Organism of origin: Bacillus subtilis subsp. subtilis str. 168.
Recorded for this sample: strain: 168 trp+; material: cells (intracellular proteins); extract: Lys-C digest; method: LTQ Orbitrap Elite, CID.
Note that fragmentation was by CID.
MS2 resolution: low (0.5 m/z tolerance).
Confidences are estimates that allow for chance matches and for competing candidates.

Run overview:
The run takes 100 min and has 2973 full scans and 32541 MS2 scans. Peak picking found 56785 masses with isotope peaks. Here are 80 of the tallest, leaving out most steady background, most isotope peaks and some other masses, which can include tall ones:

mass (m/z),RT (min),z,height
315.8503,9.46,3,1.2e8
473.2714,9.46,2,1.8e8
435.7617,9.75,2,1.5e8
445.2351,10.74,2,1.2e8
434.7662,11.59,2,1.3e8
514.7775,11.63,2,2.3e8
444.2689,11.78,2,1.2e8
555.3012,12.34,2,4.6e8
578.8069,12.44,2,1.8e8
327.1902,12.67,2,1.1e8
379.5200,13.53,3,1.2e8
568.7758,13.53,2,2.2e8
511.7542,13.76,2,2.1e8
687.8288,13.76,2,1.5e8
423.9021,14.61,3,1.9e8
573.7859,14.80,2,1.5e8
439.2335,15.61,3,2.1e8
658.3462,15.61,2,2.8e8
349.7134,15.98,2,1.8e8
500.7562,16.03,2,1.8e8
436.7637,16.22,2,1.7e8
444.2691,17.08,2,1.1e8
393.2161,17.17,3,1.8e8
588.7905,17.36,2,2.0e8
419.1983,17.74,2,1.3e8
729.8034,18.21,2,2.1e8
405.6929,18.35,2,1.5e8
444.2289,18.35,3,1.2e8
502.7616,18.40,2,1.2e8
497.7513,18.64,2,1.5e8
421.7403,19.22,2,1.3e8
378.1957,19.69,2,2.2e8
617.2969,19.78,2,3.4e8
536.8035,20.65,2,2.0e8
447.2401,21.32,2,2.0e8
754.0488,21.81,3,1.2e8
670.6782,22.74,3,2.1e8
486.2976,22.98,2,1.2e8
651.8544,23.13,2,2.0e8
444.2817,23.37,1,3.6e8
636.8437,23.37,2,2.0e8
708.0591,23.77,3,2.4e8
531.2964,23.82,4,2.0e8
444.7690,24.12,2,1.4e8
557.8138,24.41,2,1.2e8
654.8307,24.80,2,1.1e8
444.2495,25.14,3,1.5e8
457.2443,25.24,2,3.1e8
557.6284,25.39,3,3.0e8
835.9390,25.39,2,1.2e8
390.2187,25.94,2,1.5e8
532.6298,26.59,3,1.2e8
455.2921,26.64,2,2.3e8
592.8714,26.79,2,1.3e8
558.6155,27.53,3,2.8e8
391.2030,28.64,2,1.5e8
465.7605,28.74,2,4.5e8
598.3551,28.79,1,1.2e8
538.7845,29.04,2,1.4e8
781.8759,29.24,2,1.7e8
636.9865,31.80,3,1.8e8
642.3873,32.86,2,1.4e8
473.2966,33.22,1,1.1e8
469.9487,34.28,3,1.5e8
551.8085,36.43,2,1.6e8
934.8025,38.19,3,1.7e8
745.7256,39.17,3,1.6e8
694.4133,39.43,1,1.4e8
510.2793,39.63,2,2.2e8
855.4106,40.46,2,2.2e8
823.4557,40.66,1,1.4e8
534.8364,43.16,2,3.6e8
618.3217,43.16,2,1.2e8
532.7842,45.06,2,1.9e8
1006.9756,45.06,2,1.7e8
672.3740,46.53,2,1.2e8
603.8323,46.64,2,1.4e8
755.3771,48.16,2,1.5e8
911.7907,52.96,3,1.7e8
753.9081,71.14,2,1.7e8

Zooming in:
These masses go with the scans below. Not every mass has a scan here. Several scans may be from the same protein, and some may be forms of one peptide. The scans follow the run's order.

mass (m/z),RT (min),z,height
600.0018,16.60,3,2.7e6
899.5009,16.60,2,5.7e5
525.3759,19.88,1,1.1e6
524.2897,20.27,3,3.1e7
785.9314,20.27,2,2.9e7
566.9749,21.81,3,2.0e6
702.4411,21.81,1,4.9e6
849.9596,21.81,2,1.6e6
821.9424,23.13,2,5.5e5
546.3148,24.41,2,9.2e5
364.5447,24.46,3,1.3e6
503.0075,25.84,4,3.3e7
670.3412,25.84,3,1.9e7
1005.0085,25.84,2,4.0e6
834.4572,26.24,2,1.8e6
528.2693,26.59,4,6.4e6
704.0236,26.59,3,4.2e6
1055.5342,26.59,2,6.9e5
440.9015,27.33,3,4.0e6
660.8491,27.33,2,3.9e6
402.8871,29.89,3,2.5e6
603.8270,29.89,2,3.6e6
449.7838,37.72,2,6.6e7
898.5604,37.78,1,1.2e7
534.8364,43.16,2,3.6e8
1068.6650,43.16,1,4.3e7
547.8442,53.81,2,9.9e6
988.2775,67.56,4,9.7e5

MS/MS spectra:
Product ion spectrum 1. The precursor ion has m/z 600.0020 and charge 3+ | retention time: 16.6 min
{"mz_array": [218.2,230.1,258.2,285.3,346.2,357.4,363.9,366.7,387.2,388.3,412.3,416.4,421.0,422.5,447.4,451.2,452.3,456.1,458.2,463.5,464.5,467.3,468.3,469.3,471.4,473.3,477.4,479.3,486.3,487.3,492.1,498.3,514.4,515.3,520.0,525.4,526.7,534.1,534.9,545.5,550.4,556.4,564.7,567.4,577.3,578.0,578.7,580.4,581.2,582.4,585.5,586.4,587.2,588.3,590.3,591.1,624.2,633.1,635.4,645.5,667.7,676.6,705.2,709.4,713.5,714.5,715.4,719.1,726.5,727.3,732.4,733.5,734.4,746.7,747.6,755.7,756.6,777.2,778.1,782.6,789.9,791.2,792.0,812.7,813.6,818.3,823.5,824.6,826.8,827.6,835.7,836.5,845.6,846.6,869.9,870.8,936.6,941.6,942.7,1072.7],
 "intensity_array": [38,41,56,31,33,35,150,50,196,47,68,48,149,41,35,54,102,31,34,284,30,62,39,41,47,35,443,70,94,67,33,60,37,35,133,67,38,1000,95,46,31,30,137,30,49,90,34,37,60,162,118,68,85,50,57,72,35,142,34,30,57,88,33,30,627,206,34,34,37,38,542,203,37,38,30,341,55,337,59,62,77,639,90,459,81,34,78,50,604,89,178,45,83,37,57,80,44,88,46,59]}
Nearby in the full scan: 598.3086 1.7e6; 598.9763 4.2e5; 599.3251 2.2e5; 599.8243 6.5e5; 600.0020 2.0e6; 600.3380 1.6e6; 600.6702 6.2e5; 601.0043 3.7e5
Hits:
1) RARAAAENIIPTSTGAAK | 99%
Peak labels:
b_10++ or y_6	534.1
b_16++	791.2
b_17++	826.8
y_8	732.4
b_9++	477.4
b_15++	755.7
y_8 isotope	733.5
b_11++	582.4
b_7++	363.9
b_8++	421.0
b_12++	633.1
b_13++	676.6
y_9	845.6
y_11	1072.7
y_2	218.2
b_7	726.5
y_9 isotope	846.6
y_7	635.4
y_4	346.2

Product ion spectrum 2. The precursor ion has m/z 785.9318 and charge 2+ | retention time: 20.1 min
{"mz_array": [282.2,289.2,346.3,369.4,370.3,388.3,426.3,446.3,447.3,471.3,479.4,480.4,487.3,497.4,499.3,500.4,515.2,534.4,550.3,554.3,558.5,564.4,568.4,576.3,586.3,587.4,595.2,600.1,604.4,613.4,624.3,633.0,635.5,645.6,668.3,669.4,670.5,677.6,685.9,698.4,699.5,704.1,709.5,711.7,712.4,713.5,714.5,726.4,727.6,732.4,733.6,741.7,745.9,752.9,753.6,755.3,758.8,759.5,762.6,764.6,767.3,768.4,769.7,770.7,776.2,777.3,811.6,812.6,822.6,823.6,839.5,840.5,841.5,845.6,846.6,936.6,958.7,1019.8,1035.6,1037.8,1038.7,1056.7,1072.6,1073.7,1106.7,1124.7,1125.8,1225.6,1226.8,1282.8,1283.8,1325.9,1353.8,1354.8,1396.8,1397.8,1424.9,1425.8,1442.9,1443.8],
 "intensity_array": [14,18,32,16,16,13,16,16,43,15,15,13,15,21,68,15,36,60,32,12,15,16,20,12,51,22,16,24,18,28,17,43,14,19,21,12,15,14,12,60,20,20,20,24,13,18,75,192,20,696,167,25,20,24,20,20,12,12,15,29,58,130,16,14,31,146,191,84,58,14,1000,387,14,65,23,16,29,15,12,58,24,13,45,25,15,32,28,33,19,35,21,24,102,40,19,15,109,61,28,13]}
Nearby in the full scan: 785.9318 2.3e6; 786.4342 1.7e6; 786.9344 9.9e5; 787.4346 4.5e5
Against scan 1, this peptide measures about 227.14 Da lighter. Recurring here: that scan's y_4, y_8, y_9 and y_11. Shifted by that mass: that scan's b_7 to 499.3 (b_5 here).
Hits:
1) RAAAENIIPTSTGAAK | 99%
Peak labels:
b_8	839.5
y_8	732.4
b_8 isotope	840.5
b_7	726.4
a_8	811.6
y_8 isotope	733.6
prec-H2O++	777.3
b_15	1424.9
b_14	1353.8
y_8-H2O	714.5
b_5	499.3
y_9	845.6
b_15 isotope	1425.8
y_6	534.4
a_7	698.4
b_10	1037.8
b_8-NH3	822.6
y_11	1072.6
y_5	447.3
b_14 isotope	1354.8
b_13	1282.8
b_12	1225.6
y_4	346.3
b_11	1124.7
y_10	958.7
b_11 isotope	1125.8
b_6	613.4
y_11 isotope	1073.7
b_10 isotope	1038.7
y_9 isotope	846.6
b_13 isotope	1283.8
b_7-NH3	709.5
b_7 isotope	727.6
b_12 isotope	1226.8
b_5 isotope	500.4
b_8-NH3 isotope	823.6

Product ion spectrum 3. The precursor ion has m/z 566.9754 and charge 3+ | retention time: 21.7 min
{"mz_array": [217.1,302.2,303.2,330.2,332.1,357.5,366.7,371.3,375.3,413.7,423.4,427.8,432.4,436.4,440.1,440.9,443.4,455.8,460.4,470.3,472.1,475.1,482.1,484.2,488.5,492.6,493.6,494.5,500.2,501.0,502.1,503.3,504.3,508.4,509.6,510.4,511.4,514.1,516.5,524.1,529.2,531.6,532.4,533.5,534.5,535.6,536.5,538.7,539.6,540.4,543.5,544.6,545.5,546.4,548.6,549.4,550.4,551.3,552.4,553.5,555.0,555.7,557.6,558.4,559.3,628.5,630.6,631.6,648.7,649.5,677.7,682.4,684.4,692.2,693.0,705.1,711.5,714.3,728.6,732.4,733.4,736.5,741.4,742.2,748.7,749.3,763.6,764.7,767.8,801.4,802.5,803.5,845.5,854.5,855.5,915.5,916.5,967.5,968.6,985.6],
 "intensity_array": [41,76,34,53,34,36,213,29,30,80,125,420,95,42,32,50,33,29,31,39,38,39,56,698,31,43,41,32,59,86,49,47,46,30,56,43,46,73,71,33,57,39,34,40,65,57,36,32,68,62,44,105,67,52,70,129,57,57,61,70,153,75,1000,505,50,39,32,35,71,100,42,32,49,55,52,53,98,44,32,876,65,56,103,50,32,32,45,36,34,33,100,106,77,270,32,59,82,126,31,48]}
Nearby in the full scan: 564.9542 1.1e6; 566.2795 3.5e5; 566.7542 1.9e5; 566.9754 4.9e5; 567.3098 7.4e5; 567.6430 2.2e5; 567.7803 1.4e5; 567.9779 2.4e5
Hits:
1) ARAAAE[+57.0215]NIIPTSTGAAK | 50%
2) [+57.0215]-ARAAAENIIPTSTGAAK | 20%
Peak labels for the first candidate:
y_8	732.4
b_9++	484.2
b_8++	427.8
b_8	854.5
y_8++	366.7
b_9	967.5
y_9++	423.4
b_7 or b_15++	741.4
y_9	845.5
y_8 isotope	733.4
b_8 isotope	855.5
b_9 isotope	968.6

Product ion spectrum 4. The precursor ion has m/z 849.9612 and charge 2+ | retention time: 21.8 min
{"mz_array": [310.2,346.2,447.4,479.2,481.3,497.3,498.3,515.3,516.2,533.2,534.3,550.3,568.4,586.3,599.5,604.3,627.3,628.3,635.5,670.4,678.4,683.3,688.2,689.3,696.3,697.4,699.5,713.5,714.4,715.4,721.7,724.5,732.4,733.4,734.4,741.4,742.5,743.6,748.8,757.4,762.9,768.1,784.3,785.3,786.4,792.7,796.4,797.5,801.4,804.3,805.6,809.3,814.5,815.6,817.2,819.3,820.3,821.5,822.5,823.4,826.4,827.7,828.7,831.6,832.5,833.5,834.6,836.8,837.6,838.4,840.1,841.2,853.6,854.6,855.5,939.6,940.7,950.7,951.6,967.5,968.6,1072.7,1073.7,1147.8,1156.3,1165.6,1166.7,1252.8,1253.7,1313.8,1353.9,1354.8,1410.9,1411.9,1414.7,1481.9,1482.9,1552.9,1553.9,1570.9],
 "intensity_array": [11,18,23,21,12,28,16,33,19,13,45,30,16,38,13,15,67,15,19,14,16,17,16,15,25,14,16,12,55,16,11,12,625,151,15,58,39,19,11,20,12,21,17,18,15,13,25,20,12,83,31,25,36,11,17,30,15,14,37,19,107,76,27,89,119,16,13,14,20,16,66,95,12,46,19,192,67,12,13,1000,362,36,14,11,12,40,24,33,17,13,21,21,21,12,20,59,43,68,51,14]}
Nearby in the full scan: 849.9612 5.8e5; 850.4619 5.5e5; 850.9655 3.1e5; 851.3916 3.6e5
Against scan 1, the neutral mass is about 99.08 Da lighter. Shared peaks include that scan's y_8 and y_11. Shifted by that mass: that scan's b_7 to 627.3 (b_6 here).
Hits:
1) [+57.0215]-ARAAAENIIPTSTGAAK | 70%
Peak labels:
b_9	967.5
y_8	732.4
b_9 isotope	968.6
a_9	939.6
y_8 isotope	733.4
a_8	826.4
prec-H2O++	841.2
b_6	627.3
b_15	1481.9
b_7	741.4
y_8-H2O	714.4
b_8	854.6
y_6	534.3
b_15 isotope	1482.9
b_11	1165.6
y_11	1072.7
b_12	1252.8
b_11 isotope	1166.7
y_5	447.4
b_14	1410.9
b_8 isotope	855.5
b_12 isotope	1253.7
b_6 isotope	628.3
y_11 isotope	1073.7
b_14 isotope	1411.9

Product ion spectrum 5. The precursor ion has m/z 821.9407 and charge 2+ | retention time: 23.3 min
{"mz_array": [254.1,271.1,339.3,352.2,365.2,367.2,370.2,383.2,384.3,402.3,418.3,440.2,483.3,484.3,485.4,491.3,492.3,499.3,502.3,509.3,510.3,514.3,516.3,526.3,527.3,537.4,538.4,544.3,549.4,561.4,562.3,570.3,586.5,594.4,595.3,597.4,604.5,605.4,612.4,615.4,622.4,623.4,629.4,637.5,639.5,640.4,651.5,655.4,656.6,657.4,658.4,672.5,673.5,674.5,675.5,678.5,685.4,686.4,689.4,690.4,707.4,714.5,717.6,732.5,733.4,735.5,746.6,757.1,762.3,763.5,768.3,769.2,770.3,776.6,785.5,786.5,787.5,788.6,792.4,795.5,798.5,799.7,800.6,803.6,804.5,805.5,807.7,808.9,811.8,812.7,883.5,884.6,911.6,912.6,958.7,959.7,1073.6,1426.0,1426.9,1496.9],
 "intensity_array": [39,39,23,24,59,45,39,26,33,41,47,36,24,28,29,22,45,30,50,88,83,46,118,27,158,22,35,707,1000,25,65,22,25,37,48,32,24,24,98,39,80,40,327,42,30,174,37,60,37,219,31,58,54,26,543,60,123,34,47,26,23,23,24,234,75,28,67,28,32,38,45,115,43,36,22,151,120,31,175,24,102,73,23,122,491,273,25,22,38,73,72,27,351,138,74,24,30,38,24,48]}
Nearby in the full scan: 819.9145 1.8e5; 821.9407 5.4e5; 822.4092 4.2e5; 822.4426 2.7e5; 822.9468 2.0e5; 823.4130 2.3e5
Against scan 2, this peptide measures about 72.02 Da heavier. Recurring here: that scan's y_8 and y_10. Moved by the same mass: scan 2's b_6 to 685.4 (b_7 here), b_7 to 798.5 (b_8 here), b_8 to 911.6 (b_9 here), b_14 to 1426.0 (b_15 here), b_15 to 1496.9 (b_16 here).
Hits:
1) ARAAAEN[+0.9840]IIPTSTGAAK | 99%
Peak labels:
b_9	911.6
y_8	732.5
a_7	657.4
y_16++	786.5
b_9 isotope	912.6
b_7	685.4
y_6-H2O	516.3
b_8	798.5
y_8 isotope	733.4
y_10	958.7
b_16	1496.9
b_4	370.2
b_15	1426.0
b_7 isotope	686.4
y_11	1073.6
y_10 isotope	959.7
b_15 isotope	1426.9
b_4-H2O	352.2
y_8-H2O	714.5
b_6	570.3

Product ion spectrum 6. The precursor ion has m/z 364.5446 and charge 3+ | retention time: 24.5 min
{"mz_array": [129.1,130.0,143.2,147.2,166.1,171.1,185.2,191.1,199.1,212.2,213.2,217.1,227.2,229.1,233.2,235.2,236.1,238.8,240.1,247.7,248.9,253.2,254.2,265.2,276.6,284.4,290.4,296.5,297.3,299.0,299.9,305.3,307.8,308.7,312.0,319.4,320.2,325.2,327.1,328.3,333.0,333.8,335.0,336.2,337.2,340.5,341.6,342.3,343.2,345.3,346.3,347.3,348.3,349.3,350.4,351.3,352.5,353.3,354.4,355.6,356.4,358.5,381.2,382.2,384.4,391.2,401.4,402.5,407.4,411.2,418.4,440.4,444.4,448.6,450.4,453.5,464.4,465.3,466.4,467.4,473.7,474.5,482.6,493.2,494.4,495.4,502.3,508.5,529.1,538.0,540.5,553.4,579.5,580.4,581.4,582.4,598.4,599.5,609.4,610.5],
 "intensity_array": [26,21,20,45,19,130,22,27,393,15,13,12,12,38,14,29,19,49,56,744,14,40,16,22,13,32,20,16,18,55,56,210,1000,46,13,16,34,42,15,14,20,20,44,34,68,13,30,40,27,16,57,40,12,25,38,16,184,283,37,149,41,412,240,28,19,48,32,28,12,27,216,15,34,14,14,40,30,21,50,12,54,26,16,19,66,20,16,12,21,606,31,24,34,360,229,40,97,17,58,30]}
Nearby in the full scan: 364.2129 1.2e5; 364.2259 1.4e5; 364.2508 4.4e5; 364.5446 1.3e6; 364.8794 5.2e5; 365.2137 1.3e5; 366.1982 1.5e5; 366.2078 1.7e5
Hits:
1) QQILDLPHK | 99%
Peak labels:
y_4++	247.7
prec-H2O+++	358.5
b_5-H2O	580.4
b_3-NH3 or y_6-NH3++	353.3
y_3	381.2
y_7++	418.4
y_5++	305.3
b_5	598.4
y_4	494.4
y_5	609.4
y_1	147.2
y_5 isotope	610.5
y_3 isotope	382.2
y_4 isotope	495.4
b_5 isotope	599.5

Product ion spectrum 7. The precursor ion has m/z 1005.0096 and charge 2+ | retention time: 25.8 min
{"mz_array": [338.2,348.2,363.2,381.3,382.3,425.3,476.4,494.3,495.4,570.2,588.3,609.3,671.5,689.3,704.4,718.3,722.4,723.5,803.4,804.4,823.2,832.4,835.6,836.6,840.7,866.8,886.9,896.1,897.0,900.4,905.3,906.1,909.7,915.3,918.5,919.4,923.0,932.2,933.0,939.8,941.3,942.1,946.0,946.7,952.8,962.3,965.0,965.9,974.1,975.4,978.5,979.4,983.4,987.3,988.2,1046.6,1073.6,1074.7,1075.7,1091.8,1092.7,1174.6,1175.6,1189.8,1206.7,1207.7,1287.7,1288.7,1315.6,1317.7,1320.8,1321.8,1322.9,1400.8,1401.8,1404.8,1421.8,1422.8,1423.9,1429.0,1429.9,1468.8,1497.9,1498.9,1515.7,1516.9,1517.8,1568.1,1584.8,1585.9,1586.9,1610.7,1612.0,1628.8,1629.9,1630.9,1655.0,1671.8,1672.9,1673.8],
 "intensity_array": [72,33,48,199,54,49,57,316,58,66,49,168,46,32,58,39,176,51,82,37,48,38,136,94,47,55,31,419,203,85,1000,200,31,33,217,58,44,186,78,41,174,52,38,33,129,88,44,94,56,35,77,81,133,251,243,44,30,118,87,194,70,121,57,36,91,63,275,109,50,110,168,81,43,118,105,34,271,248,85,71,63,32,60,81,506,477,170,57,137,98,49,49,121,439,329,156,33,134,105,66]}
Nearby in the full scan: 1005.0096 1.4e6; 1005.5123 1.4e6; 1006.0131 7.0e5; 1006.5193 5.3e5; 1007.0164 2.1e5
Compared with scan 6, the neutral mass is about 917.39 Da heavier. Recurring here: that scan's y_3, y_4 and y_5. Moved by the same mass: that scan's b_5 to 1515.7 (b_13 here).
Hits:
1) TVHSYTNDQQILDLPHK | 99%
Peak labels:
y_15++	905.3
b_13	1515.7
b_13 isotope	1516.9
b_14	1628.8
y_15-H2O++	896.1
b_14 isotope	1629.9
y_4	494.3
b_11	1287.7
y_12	1421.8
y_12 isotope	1422.8
b_8	918.5
y_3	381.3
y_9	1091.8
b_16++	932.2
y_6	722.4
y_11	1320.8
y_5	609.3
y_13	1584.8
y_7	835.6
y_14	1671.8
b_10	1174.6
b_12	1400.8
y_9-NH3	1074.7
b_11 isotope	1288.7
y_14 isotope	1672.9
b_12 isotope	1401.8
y_13 isotope	1585.9
y_10	1206.7
y_9-NH3 isotope	1075.7
b_8-H2O	900.4
b_7	803.4
y_11 isotope	1321.8
b_3	338.2
y_9 isotope	1092.7
b_5-H2O	570.2
y_10 isotope	1207.7
b_8 isotope	919.4
y_6-H2O	704.4
y_4 isotope	495.4
y_4-H2O	476.4
b_10 isotope	1175.6
y_3 isotope	382.3
y_6 isotope	723.5
b_4	425.3
b_5	588.3
b_14-H2O	1610.7
y_3-H2O	363.2
b_9	1046.6
b_7 isotope	804.4
y_12-NH3	1404.8
b_6	689.3
y_9-H2O	1073.6

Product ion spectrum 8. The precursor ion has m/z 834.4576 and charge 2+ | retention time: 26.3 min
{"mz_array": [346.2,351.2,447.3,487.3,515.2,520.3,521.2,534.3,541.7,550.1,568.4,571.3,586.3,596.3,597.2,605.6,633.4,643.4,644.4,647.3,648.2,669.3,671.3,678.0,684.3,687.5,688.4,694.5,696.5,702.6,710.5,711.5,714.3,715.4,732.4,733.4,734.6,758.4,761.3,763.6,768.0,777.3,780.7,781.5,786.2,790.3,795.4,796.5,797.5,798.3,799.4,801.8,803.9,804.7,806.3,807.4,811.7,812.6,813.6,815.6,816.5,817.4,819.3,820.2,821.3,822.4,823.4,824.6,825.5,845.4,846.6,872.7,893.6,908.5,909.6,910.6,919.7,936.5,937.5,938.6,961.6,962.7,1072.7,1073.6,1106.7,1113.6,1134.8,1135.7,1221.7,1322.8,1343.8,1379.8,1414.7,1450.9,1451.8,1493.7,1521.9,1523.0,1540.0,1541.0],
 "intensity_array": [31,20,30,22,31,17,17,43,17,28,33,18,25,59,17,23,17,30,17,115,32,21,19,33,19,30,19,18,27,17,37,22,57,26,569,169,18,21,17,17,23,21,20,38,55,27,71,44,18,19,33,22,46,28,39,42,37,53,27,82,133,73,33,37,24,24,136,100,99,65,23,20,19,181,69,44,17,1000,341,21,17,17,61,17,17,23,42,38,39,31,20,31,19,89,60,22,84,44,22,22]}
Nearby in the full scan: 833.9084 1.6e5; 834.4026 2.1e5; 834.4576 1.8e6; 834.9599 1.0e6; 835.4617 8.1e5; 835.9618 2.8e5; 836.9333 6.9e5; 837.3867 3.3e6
Relative to scan 5, the neutral mass is about 25.03 Da heavier. The peaks in common include that scan's y_8. Shifted by that mass: that scan's b_7 to 710.5, b_8 to 823.4, b_9 to 936.5, b_15 to 1450.9, b_16 to 1521.9.
Hits:
1) [+26.0157]-ARAAAENIIPTSTGAAK | 80%
Peak labels:
b_9	936.5
y_8	732.4
b_9 isotope	937.5
a_9	908.5
y_8 isotope	733.4
b_8	823.4
b_15	1450.9
b_16	1521.9
y_9	845.4
y_11	1072.7
b_15 isotope	1451.8
b_6	596.3
y_8-H2O	714.3
b_16 isotope	1523.0
y_6	534.3
b_11	1134.8
b_12	1221.7
b_8-NH3	806.3
b_11 isotope	1135.7
b_7	710.5
a_6	568.4
y_4	346.2
b_13	1322.8
b_14	1379.8
y_5	447.3
b_7 isotope	711.5
b_6 isotope	597.2
y_11 isotope	1073.6

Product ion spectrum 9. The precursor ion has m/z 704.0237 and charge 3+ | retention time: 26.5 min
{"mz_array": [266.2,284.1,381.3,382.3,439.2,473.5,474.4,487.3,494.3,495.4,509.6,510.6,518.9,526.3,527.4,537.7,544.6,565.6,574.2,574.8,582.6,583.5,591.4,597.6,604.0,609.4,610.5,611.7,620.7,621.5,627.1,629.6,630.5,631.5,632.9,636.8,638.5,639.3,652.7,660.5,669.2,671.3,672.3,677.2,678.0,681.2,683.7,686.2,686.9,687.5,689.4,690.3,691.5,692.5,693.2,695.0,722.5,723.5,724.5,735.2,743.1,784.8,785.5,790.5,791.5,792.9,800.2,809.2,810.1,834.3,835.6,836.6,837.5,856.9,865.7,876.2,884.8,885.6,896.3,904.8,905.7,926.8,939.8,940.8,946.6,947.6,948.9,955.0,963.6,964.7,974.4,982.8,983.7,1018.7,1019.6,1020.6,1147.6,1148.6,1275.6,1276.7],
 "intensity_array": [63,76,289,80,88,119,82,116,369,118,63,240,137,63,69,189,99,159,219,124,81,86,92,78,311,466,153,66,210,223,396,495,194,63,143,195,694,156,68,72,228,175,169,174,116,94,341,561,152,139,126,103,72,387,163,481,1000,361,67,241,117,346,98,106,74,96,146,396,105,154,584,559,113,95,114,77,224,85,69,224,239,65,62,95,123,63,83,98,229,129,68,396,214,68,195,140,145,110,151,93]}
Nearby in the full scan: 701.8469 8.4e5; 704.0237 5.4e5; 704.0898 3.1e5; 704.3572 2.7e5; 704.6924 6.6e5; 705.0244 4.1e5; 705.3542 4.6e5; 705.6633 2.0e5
Compared with scan 7, the neutral mass is about 101.04 Da heavier. Shared peaks include that scan's y_3, y_4, y_5, y_6 and y_7. Shifted by that mass: scan 7's b_4 to 526.3 (b_5 here), b_5 to 689.4 (b_6 here), b_6 to 790.5 (b_7 here), b_8 to 1019.6 (b_9 here), b_9 to 1147.6 (b_10 here).
Hits:
1) TTVHSYTNDQQILDLPHK | 99%
Peak labels:
y_6	722.5
b_11++	638.5
y_7	835.6
b_12++	695.0
y_5	609.4
b_14++	809.2
b_17++	982.8
y_4	494.3
y_6 isotope	723.5
y_10++	604.0
y_3	381.3
b_9++	510.6
y_8	963.6
b_9	1019.6
y_5 isotope	610.5
b_11	1275.6
b_10	1147.6
b_9 isotope	1020.6
y_8 isotope	964.7
b_6	689.4
y_8-NH3	946.6
y_4 isotope	495.4
b_15++	865.7
b_10 isotope	1148.6
b_7	790.5
y_13++	792.9
b_11 isotope	1276.7
y_5-H2O	591.4
y_3 isotope	382.3
y_2-H2O	266.2
b_5	526.3
y_8-NH3 isotope	947.6

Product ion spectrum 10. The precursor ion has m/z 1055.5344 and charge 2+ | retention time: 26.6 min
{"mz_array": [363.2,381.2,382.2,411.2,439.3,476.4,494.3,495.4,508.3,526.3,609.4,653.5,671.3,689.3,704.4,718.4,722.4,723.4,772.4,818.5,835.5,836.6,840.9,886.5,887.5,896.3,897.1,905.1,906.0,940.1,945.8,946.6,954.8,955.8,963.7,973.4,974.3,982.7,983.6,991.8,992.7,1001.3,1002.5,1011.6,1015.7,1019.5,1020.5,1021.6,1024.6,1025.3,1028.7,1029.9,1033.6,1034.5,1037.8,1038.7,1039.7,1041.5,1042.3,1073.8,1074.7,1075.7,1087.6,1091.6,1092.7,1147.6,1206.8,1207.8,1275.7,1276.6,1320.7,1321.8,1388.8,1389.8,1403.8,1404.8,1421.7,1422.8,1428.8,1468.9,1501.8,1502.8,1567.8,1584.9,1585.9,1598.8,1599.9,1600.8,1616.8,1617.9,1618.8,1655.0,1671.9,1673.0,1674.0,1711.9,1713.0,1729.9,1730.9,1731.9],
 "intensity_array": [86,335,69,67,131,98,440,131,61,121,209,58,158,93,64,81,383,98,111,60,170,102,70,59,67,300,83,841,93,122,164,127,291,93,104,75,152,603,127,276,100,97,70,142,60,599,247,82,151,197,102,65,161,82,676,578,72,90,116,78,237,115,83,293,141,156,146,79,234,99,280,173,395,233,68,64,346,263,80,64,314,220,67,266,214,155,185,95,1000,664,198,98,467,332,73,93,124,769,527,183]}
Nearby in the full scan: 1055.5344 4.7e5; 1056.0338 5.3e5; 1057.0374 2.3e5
The same neutral mass as scan 9, at another charge and at about the same time. Recurring here: that scan's b_11, b_17++, y_3, y_4, y_5, y_6, y_7 and y_8.
Hits:
1) TTVHSYTNDQQILDLPHK | 99%
Peak labels:
b_14	1616.8
y_15++	905.1
b_15	1729.9
b_14 isotope	1617.9
b_17++	982.7
b_9	1019.5
b_15 isotope	1730.9
y_14	1671.9
y_4	494.3
b_12	1388.8
y_6	722.4
y_12	1421.7
y_3	381.2
y_14 isotope	1673.0
b_13	1501.8
y_9	1091.6
y_16++	954.8
y_11	1320.7
y_13	1584.9
y_12 isotope	1422.8
b_9 isotope	1020.5
b_11	1275.7
b_12 isotope	1389.8
b_13 isotope	1502.8
y_13 isotope	1585.9
y_5	609.4
b_14-NH3	1599.9
y_11 isotope	1321.8
y_7	835.5
b_6-H2O	671.3
b_10	1147.6
b_14-H2O	1598.8
y_10	1206.8
y_9 isotope	1092.7
b_4	439.3
y_4 isotope	495.4
b_5	526.3
b_7-H2O	772.4
y_8	963.7
b_11 isotope	1276.6
y_6 isotope	723.4
y_4-H2O	476.4
b_14-NH3 isotope	1600.8
b_15-H2O	1711.9
b_6	689.3
y_3-H2O	363.2
y_10 isotope	1207.8
y_9-H2O	1073.8
y_3 isotope	382.2
y_12-H2O	1403.8
y_13-NH3	1567.8
a_4	411.2
b_8-NH3	887.5
y_6-H2O	704.4
b_5-H2O	508.3
y_7-NH3	818.5
b_8-H2O	886.5

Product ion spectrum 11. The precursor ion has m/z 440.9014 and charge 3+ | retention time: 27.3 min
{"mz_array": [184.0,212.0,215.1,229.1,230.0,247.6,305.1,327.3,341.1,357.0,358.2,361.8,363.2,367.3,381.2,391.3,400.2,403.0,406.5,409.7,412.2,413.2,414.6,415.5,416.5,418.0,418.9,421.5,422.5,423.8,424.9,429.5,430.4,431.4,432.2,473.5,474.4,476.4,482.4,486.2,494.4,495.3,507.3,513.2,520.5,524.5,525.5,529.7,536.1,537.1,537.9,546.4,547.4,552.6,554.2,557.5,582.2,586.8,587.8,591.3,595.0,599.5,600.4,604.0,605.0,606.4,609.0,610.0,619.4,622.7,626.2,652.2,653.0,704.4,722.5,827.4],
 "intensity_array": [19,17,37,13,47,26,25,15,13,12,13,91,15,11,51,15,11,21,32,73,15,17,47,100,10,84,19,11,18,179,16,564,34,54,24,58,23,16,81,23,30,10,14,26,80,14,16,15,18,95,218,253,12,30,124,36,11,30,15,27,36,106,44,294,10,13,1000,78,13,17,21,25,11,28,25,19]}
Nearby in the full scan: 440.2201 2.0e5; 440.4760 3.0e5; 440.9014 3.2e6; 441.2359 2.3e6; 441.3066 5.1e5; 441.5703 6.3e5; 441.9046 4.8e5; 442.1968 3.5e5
Compared with scan 6, the neutral mass is about 229.07 Da heavier. Shared peaks include that scan's y_3, y_4, y_5, y_5++ and y_7++. Moved by the same mass, divided by the ion's charge: that scan's y_4++ to 361.8 (y_6++ here).
Hits:
1) NDQQILDLPHK | 99%
Peak labels:
y_5	609.0
y_10++	604.0
y_9++	546.4
y_6++	361.8
y_7++	418.0
y_8++	482.4
y_5 isotope	610.0
y_3	381.2
b_2	230.0
y_4	494.4
y_6	722.5
y_5++	305.1
b_4	486.2
y_4 isotope	495.3

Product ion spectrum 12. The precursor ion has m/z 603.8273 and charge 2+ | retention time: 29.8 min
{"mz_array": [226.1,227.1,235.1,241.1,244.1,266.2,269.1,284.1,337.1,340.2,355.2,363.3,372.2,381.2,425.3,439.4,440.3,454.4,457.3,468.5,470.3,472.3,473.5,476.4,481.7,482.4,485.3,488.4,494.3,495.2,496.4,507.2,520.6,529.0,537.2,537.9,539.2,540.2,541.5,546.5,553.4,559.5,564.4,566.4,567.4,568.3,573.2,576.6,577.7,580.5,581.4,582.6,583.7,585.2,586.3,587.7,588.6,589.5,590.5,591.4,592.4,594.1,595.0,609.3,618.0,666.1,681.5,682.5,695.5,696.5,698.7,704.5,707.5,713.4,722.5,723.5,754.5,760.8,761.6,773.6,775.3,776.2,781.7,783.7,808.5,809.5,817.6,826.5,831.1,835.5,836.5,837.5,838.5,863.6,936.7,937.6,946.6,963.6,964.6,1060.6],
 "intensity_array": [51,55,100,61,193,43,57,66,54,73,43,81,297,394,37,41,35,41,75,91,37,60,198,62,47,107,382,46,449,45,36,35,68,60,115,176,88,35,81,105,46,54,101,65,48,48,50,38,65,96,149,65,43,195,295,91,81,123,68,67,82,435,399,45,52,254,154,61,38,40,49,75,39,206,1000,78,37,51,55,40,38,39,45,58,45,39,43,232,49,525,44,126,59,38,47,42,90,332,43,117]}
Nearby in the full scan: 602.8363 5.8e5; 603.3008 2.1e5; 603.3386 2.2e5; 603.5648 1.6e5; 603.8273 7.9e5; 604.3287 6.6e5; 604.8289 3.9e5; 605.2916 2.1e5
Compared with scan 11, this peptide measures about 114.04 Da lighter. The peaks in common include that scan's y_3, y_4, y_5, y_6, y_8++ and y_9++. Shifted by that mass: that scan's b_4 to 372.2 (b_3 here).
Hits:
1) DQQILDLPHK | 99%
Peak labels:
y_6	722.5
y_7	835.5
y_4	494.3
y_3	381.2
b_4	485.3
y_8	963.6
b_3	372.2
b_7	826.5
b_6	713.4
y_8-H2O++	473.5
b_2	244.1
b_9	1060.6
y_8++	482.4
y_9++	546.5
y_8-NH3	946.6
y_5-NH3	592.4
y_3-H2O	363.3
y_6 isotope	723.5
a_4	457.3
y_2	284.1
b_2-NH3	227.1
b_2-H2O	226.1
b_7-H2O	808.5
y_4 isotope	495.2
y_5	609.3
y_7 isotope	836.5
y_7-H2O	817.6
y_8 isotope	964.6
y_2-H2O	266.2
b_3-NH3	355.2
b_6-H2O	695.5

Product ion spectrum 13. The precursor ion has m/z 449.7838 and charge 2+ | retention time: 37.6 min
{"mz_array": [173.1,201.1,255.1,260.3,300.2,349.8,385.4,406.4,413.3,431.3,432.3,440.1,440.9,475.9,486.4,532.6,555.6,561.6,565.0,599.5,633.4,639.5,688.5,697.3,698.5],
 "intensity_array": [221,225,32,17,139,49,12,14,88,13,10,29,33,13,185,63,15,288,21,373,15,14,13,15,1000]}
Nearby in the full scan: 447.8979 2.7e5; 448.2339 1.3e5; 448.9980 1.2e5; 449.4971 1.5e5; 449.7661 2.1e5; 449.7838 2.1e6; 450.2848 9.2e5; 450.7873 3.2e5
Hits:
1) SLVLPELK | 99%
Peak labels:
y_6	698.5
y_5	599.5
b_2	201.1
a_2	173.1
y_4	486.4
b_3	300.2
b_4	413.3
y_6++	349.8
prec-H2O++	440.9
y_2	260.3

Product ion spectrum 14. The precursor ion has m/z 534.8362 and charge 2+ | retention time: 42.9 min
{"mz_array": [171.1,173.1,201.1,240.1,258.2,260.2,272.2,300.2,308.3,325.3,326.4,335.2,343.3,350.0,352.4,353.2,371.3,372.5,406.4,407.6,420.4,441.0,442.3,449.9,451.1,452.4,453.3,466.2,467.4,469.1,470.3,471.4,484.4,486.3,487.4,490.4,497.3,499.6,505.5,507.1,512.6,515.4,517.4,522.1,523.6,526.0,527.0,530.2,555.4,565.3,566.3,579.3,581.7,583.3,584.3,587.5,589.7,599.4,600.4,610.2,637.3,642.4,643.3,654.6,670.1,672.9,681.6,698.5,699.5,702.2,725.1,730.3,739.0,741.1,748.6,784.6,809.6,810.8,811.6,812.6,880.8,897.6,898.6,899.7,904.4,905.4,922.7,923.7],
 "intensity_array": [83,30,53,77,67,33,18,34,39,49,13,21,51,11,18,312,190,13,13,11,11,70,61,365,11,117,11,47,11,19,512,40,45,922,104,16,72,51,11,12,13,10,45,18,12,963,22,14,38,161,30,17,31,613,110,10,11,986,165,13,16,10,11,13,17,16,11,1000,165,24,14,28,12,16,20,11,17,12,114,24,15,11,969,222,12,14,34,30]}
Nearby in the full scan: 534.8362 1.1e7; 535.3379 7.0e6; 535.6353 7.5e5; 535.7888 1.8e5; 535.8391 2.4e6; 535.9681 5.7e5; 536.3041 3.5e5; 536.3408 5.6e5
Compared with scan 13, this peptide measures about 170.10 Da heavier. Shared peaks include scan 13's y_2, y_4, y_5 and y_6. Shifted by that mass: scan 13's b_2 to 371.3 (b_4 here), b_3 to 470.3 (b_5 here), b_4 to 583.3 (b_6 here).
Hits:
1) AVSLVLPELK | 99%
Peak labels:
y_6	698.5
y_5	599.4
y_8	898.6
prec-H2O++	526.0
y_4	486.3
b_6	583.3
b_5	470.3
y_8++	449.9
b_4-H2O	353.2
y_8 isotope	899.7
b_4	371.3
y_5 isotope	600.4
y_6 isotope	699.5
b_6-H2O	565.3
b_5-H2O	452.4
y_7	811.6
b_6 isotope	584.3
y_4 isotope	487.4
b_2	171.1
b_3-H2O	240.1
b_3	258.2
a_5	442.3
a_4	343.3
b_5 isotope	471.4
a_6	555.4
b_9	922.7
y_5++	300.2
y_2	260.2
b_6-H2O isotope	566.3
y_7 isotope	812.6
b_5-H2O isotope	453.3

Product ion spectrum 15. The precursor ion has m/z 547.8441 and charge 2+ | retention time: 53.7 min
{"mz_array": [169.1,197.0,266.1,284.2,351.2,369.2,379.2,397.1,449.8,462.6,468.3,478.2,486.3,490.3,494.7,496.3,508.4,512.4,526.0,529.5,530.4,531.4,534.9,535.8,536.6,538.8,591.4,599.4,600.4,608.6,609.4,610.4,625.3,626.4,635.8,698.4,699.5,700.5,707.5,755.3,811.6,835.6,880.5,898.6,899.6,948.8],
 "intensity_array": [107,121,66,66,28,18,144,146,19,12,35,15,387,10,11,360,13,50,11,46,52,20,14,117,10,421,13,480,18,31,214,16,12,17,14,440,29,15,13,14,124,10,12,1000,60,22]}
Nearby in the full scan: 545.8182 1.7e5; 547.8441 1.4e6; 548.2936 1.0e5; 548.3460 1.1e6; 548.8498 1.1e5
Compared with scan 14, this peptide measures about 26.02 Da heavier. The peaks in common include scan 14's y_4, y_5, y_6, y_7 and y_8. Moved by the same mass: that scan's b_2 to 197.0, b_3 to 284.2, b_4 to 397.1, b_5 to 496.3, b_6 to 609.4.
Hits:
1) [+26.0157]-AVSLVLPELK | 70%
Peak labels:
y_8	898.6
y_5	599.4
y_6	698.4
prec-H2O++	538.8
y_4	486.3
b_5	496.3
b_6	609.4
b_4	397.1
b_4-H2O	379.2
y_7	811.6
b_2	197.0
a_2	169.1
b_3-H2O	266.1
b_3	284.2
y_8 isotope	899.6
y_6 isotope	699.5
y_5 isotope	600.4
b_6 isotope	610.4

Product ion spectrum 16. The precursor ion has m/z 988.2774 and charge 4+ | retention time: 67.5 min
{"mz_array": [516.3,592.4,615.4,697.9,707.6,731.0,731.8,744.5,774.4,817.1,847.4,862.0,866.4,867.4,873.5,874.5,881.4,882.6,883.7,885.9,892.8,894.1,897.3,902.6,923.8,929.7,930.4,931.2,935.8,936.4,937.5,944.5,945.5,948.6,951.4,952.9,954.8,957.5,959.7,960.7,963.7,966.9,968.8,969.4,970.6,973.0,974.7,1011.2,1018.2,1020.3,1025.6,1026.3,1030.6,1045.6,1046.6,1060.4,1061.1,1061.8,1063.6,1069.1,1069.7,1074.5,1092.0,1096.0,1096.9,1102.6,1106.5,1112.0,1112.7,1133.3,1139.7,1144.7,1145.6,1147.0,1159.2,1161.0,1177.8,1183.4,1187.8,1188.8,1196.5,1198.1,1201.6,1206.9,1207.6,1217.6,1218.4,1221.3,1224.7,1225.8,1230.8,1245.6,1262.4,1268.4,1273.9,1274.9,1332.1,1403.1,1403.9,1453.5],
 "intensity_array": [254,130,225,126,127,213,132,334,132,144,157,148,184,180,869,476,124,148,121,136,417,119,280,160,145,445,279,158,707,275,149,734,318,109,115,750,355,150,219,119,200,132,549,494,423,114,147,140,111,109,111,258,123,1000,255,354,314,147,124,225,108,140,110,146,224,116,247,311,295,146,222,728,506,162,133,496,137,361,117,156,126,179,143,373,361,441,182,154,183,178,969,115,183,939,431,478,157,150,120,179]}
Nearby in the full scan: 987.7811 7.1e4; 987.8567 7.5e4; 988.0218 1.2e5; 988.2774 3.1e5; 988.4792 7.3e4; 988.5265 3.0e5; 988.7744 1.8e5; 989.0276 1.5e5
Hits:
1) GKLN[+0.9840]GGAMRVPTPNVSLVDLVAELNQEVTAEEVNAALK with an M+2 precursor | 80%
2) GKLNGGAMRVPTPN[+0.9840]VSLVDLVAELNQEVTAEEVNAALK with an M+2 precursor | 10%
Peak labels for the first candidate:
y_10	1045.6
b_37+++	1268.4
y_8	873.5
y_9	944.5
y_11	1144.7
b_27+++	935.8
b_28+++	968.8
y_11 isotope	1145.6
b_23++	1161.0
y_8 isotope	874.5
y_35+++ or b_24++	1217.6
b_26+++	892.8
b_35+++	1206.9
b_19++	954.8
b_21++	1060.4
y_7	744.5
y_9 isotope	945.5
b_18++	897.3
y_10 isotope	1046.6
y_5	516.3
y_6	615.4
b_27++	1403.1
b_20++	1011.2
b_12++	592.4
b_14++	697.9

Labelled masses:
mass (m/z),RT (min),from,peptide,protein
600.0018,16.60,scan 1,RARAAAENIIPTSTGAAK,gapA
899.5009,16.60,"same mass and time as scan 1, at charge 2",RARAAAENIIPTSTGAAK,gapA
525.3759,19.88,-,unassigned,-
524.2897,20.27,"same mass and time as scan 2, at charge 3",RAAAENIIPTSTGAAK,gapA
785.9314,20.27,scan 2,RAAAENIIPTSTGAAK,gapA
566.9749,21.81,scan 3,ARAAAE[+57.0215]NIIPTSTGAAK (only a guess),"gapA, if the peptide is right"
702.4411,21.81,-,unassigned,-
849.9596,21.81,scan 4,[+57.0215]-ARAAAENIIPTSTGAAK (uncertain),"gapA, if the peptide is right"
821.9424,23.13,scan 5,ARAAAEN[+0.9840]IIPTSTGAAK,gapA
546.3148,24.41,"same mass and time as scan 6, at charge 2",QQILDLPHK,gapA
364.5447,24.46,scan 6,QQILDLPHK,gapA
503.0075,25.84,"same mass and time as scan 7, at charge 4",TVHSYTNDQQILDLPHK,gapA
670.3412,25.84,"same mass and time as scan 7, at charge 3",TVHSYTNDQQILDLPHK,gapA
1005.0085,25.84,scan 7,TVHSYTNDQQILDLPHK,gapA
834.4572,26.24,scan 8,[+26.0157]-ARAAAENIIPTSTGAAK (uncertain),"gapA, if the peptide is right"
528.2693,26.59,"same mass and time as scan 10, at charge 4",TTVHSYTNDQQILDLPHK,gapA
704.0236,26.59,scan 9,TTVHSYTNDQQILDLPHK,gapA
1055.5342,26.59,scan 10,TTVHSYTNDQQILDLPHK,gapA
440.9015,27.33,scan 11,NDQQILDLPHK,gapA
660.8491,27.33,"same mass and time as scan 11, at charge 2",NDQQILDLPHK,gapA
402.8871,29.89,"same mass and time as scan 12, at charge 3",DQQILDLPHK,gapA
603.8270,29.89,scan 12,DQQILDLPHK,gapA
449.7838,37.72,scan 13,SLVLPELK,gapA
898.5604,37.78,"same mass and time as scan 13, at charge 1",SLVLPELK,gapA
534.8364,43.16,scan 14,AVSLVLPELK,gapA
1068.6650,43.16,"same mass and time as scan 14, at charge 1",AVSLVLPELK,gapA
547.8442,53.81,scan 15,[+26.0157]-AVSLVLPELK (uncertain),"gapA, if the peptide is right"
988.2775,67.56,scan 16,GKLN[+0.9840]GGAMRVPTPNVSLVDLVAELNQEVTAEEVNAALK with an M+2 precursor (uncertain),gapA

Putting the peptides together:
- Scans 1, 2, 5, 6, 7, 9, 10, 11, 12, 13, 14 and 16: 11 peptides of Glyceraldehyde-3-phosphate dehydrogenase 1 (gapA, P09124). These scans cover residues 176-193 and 197-262 of its 335 residues. Scans 3, 4, 8 and 15 may belong here too.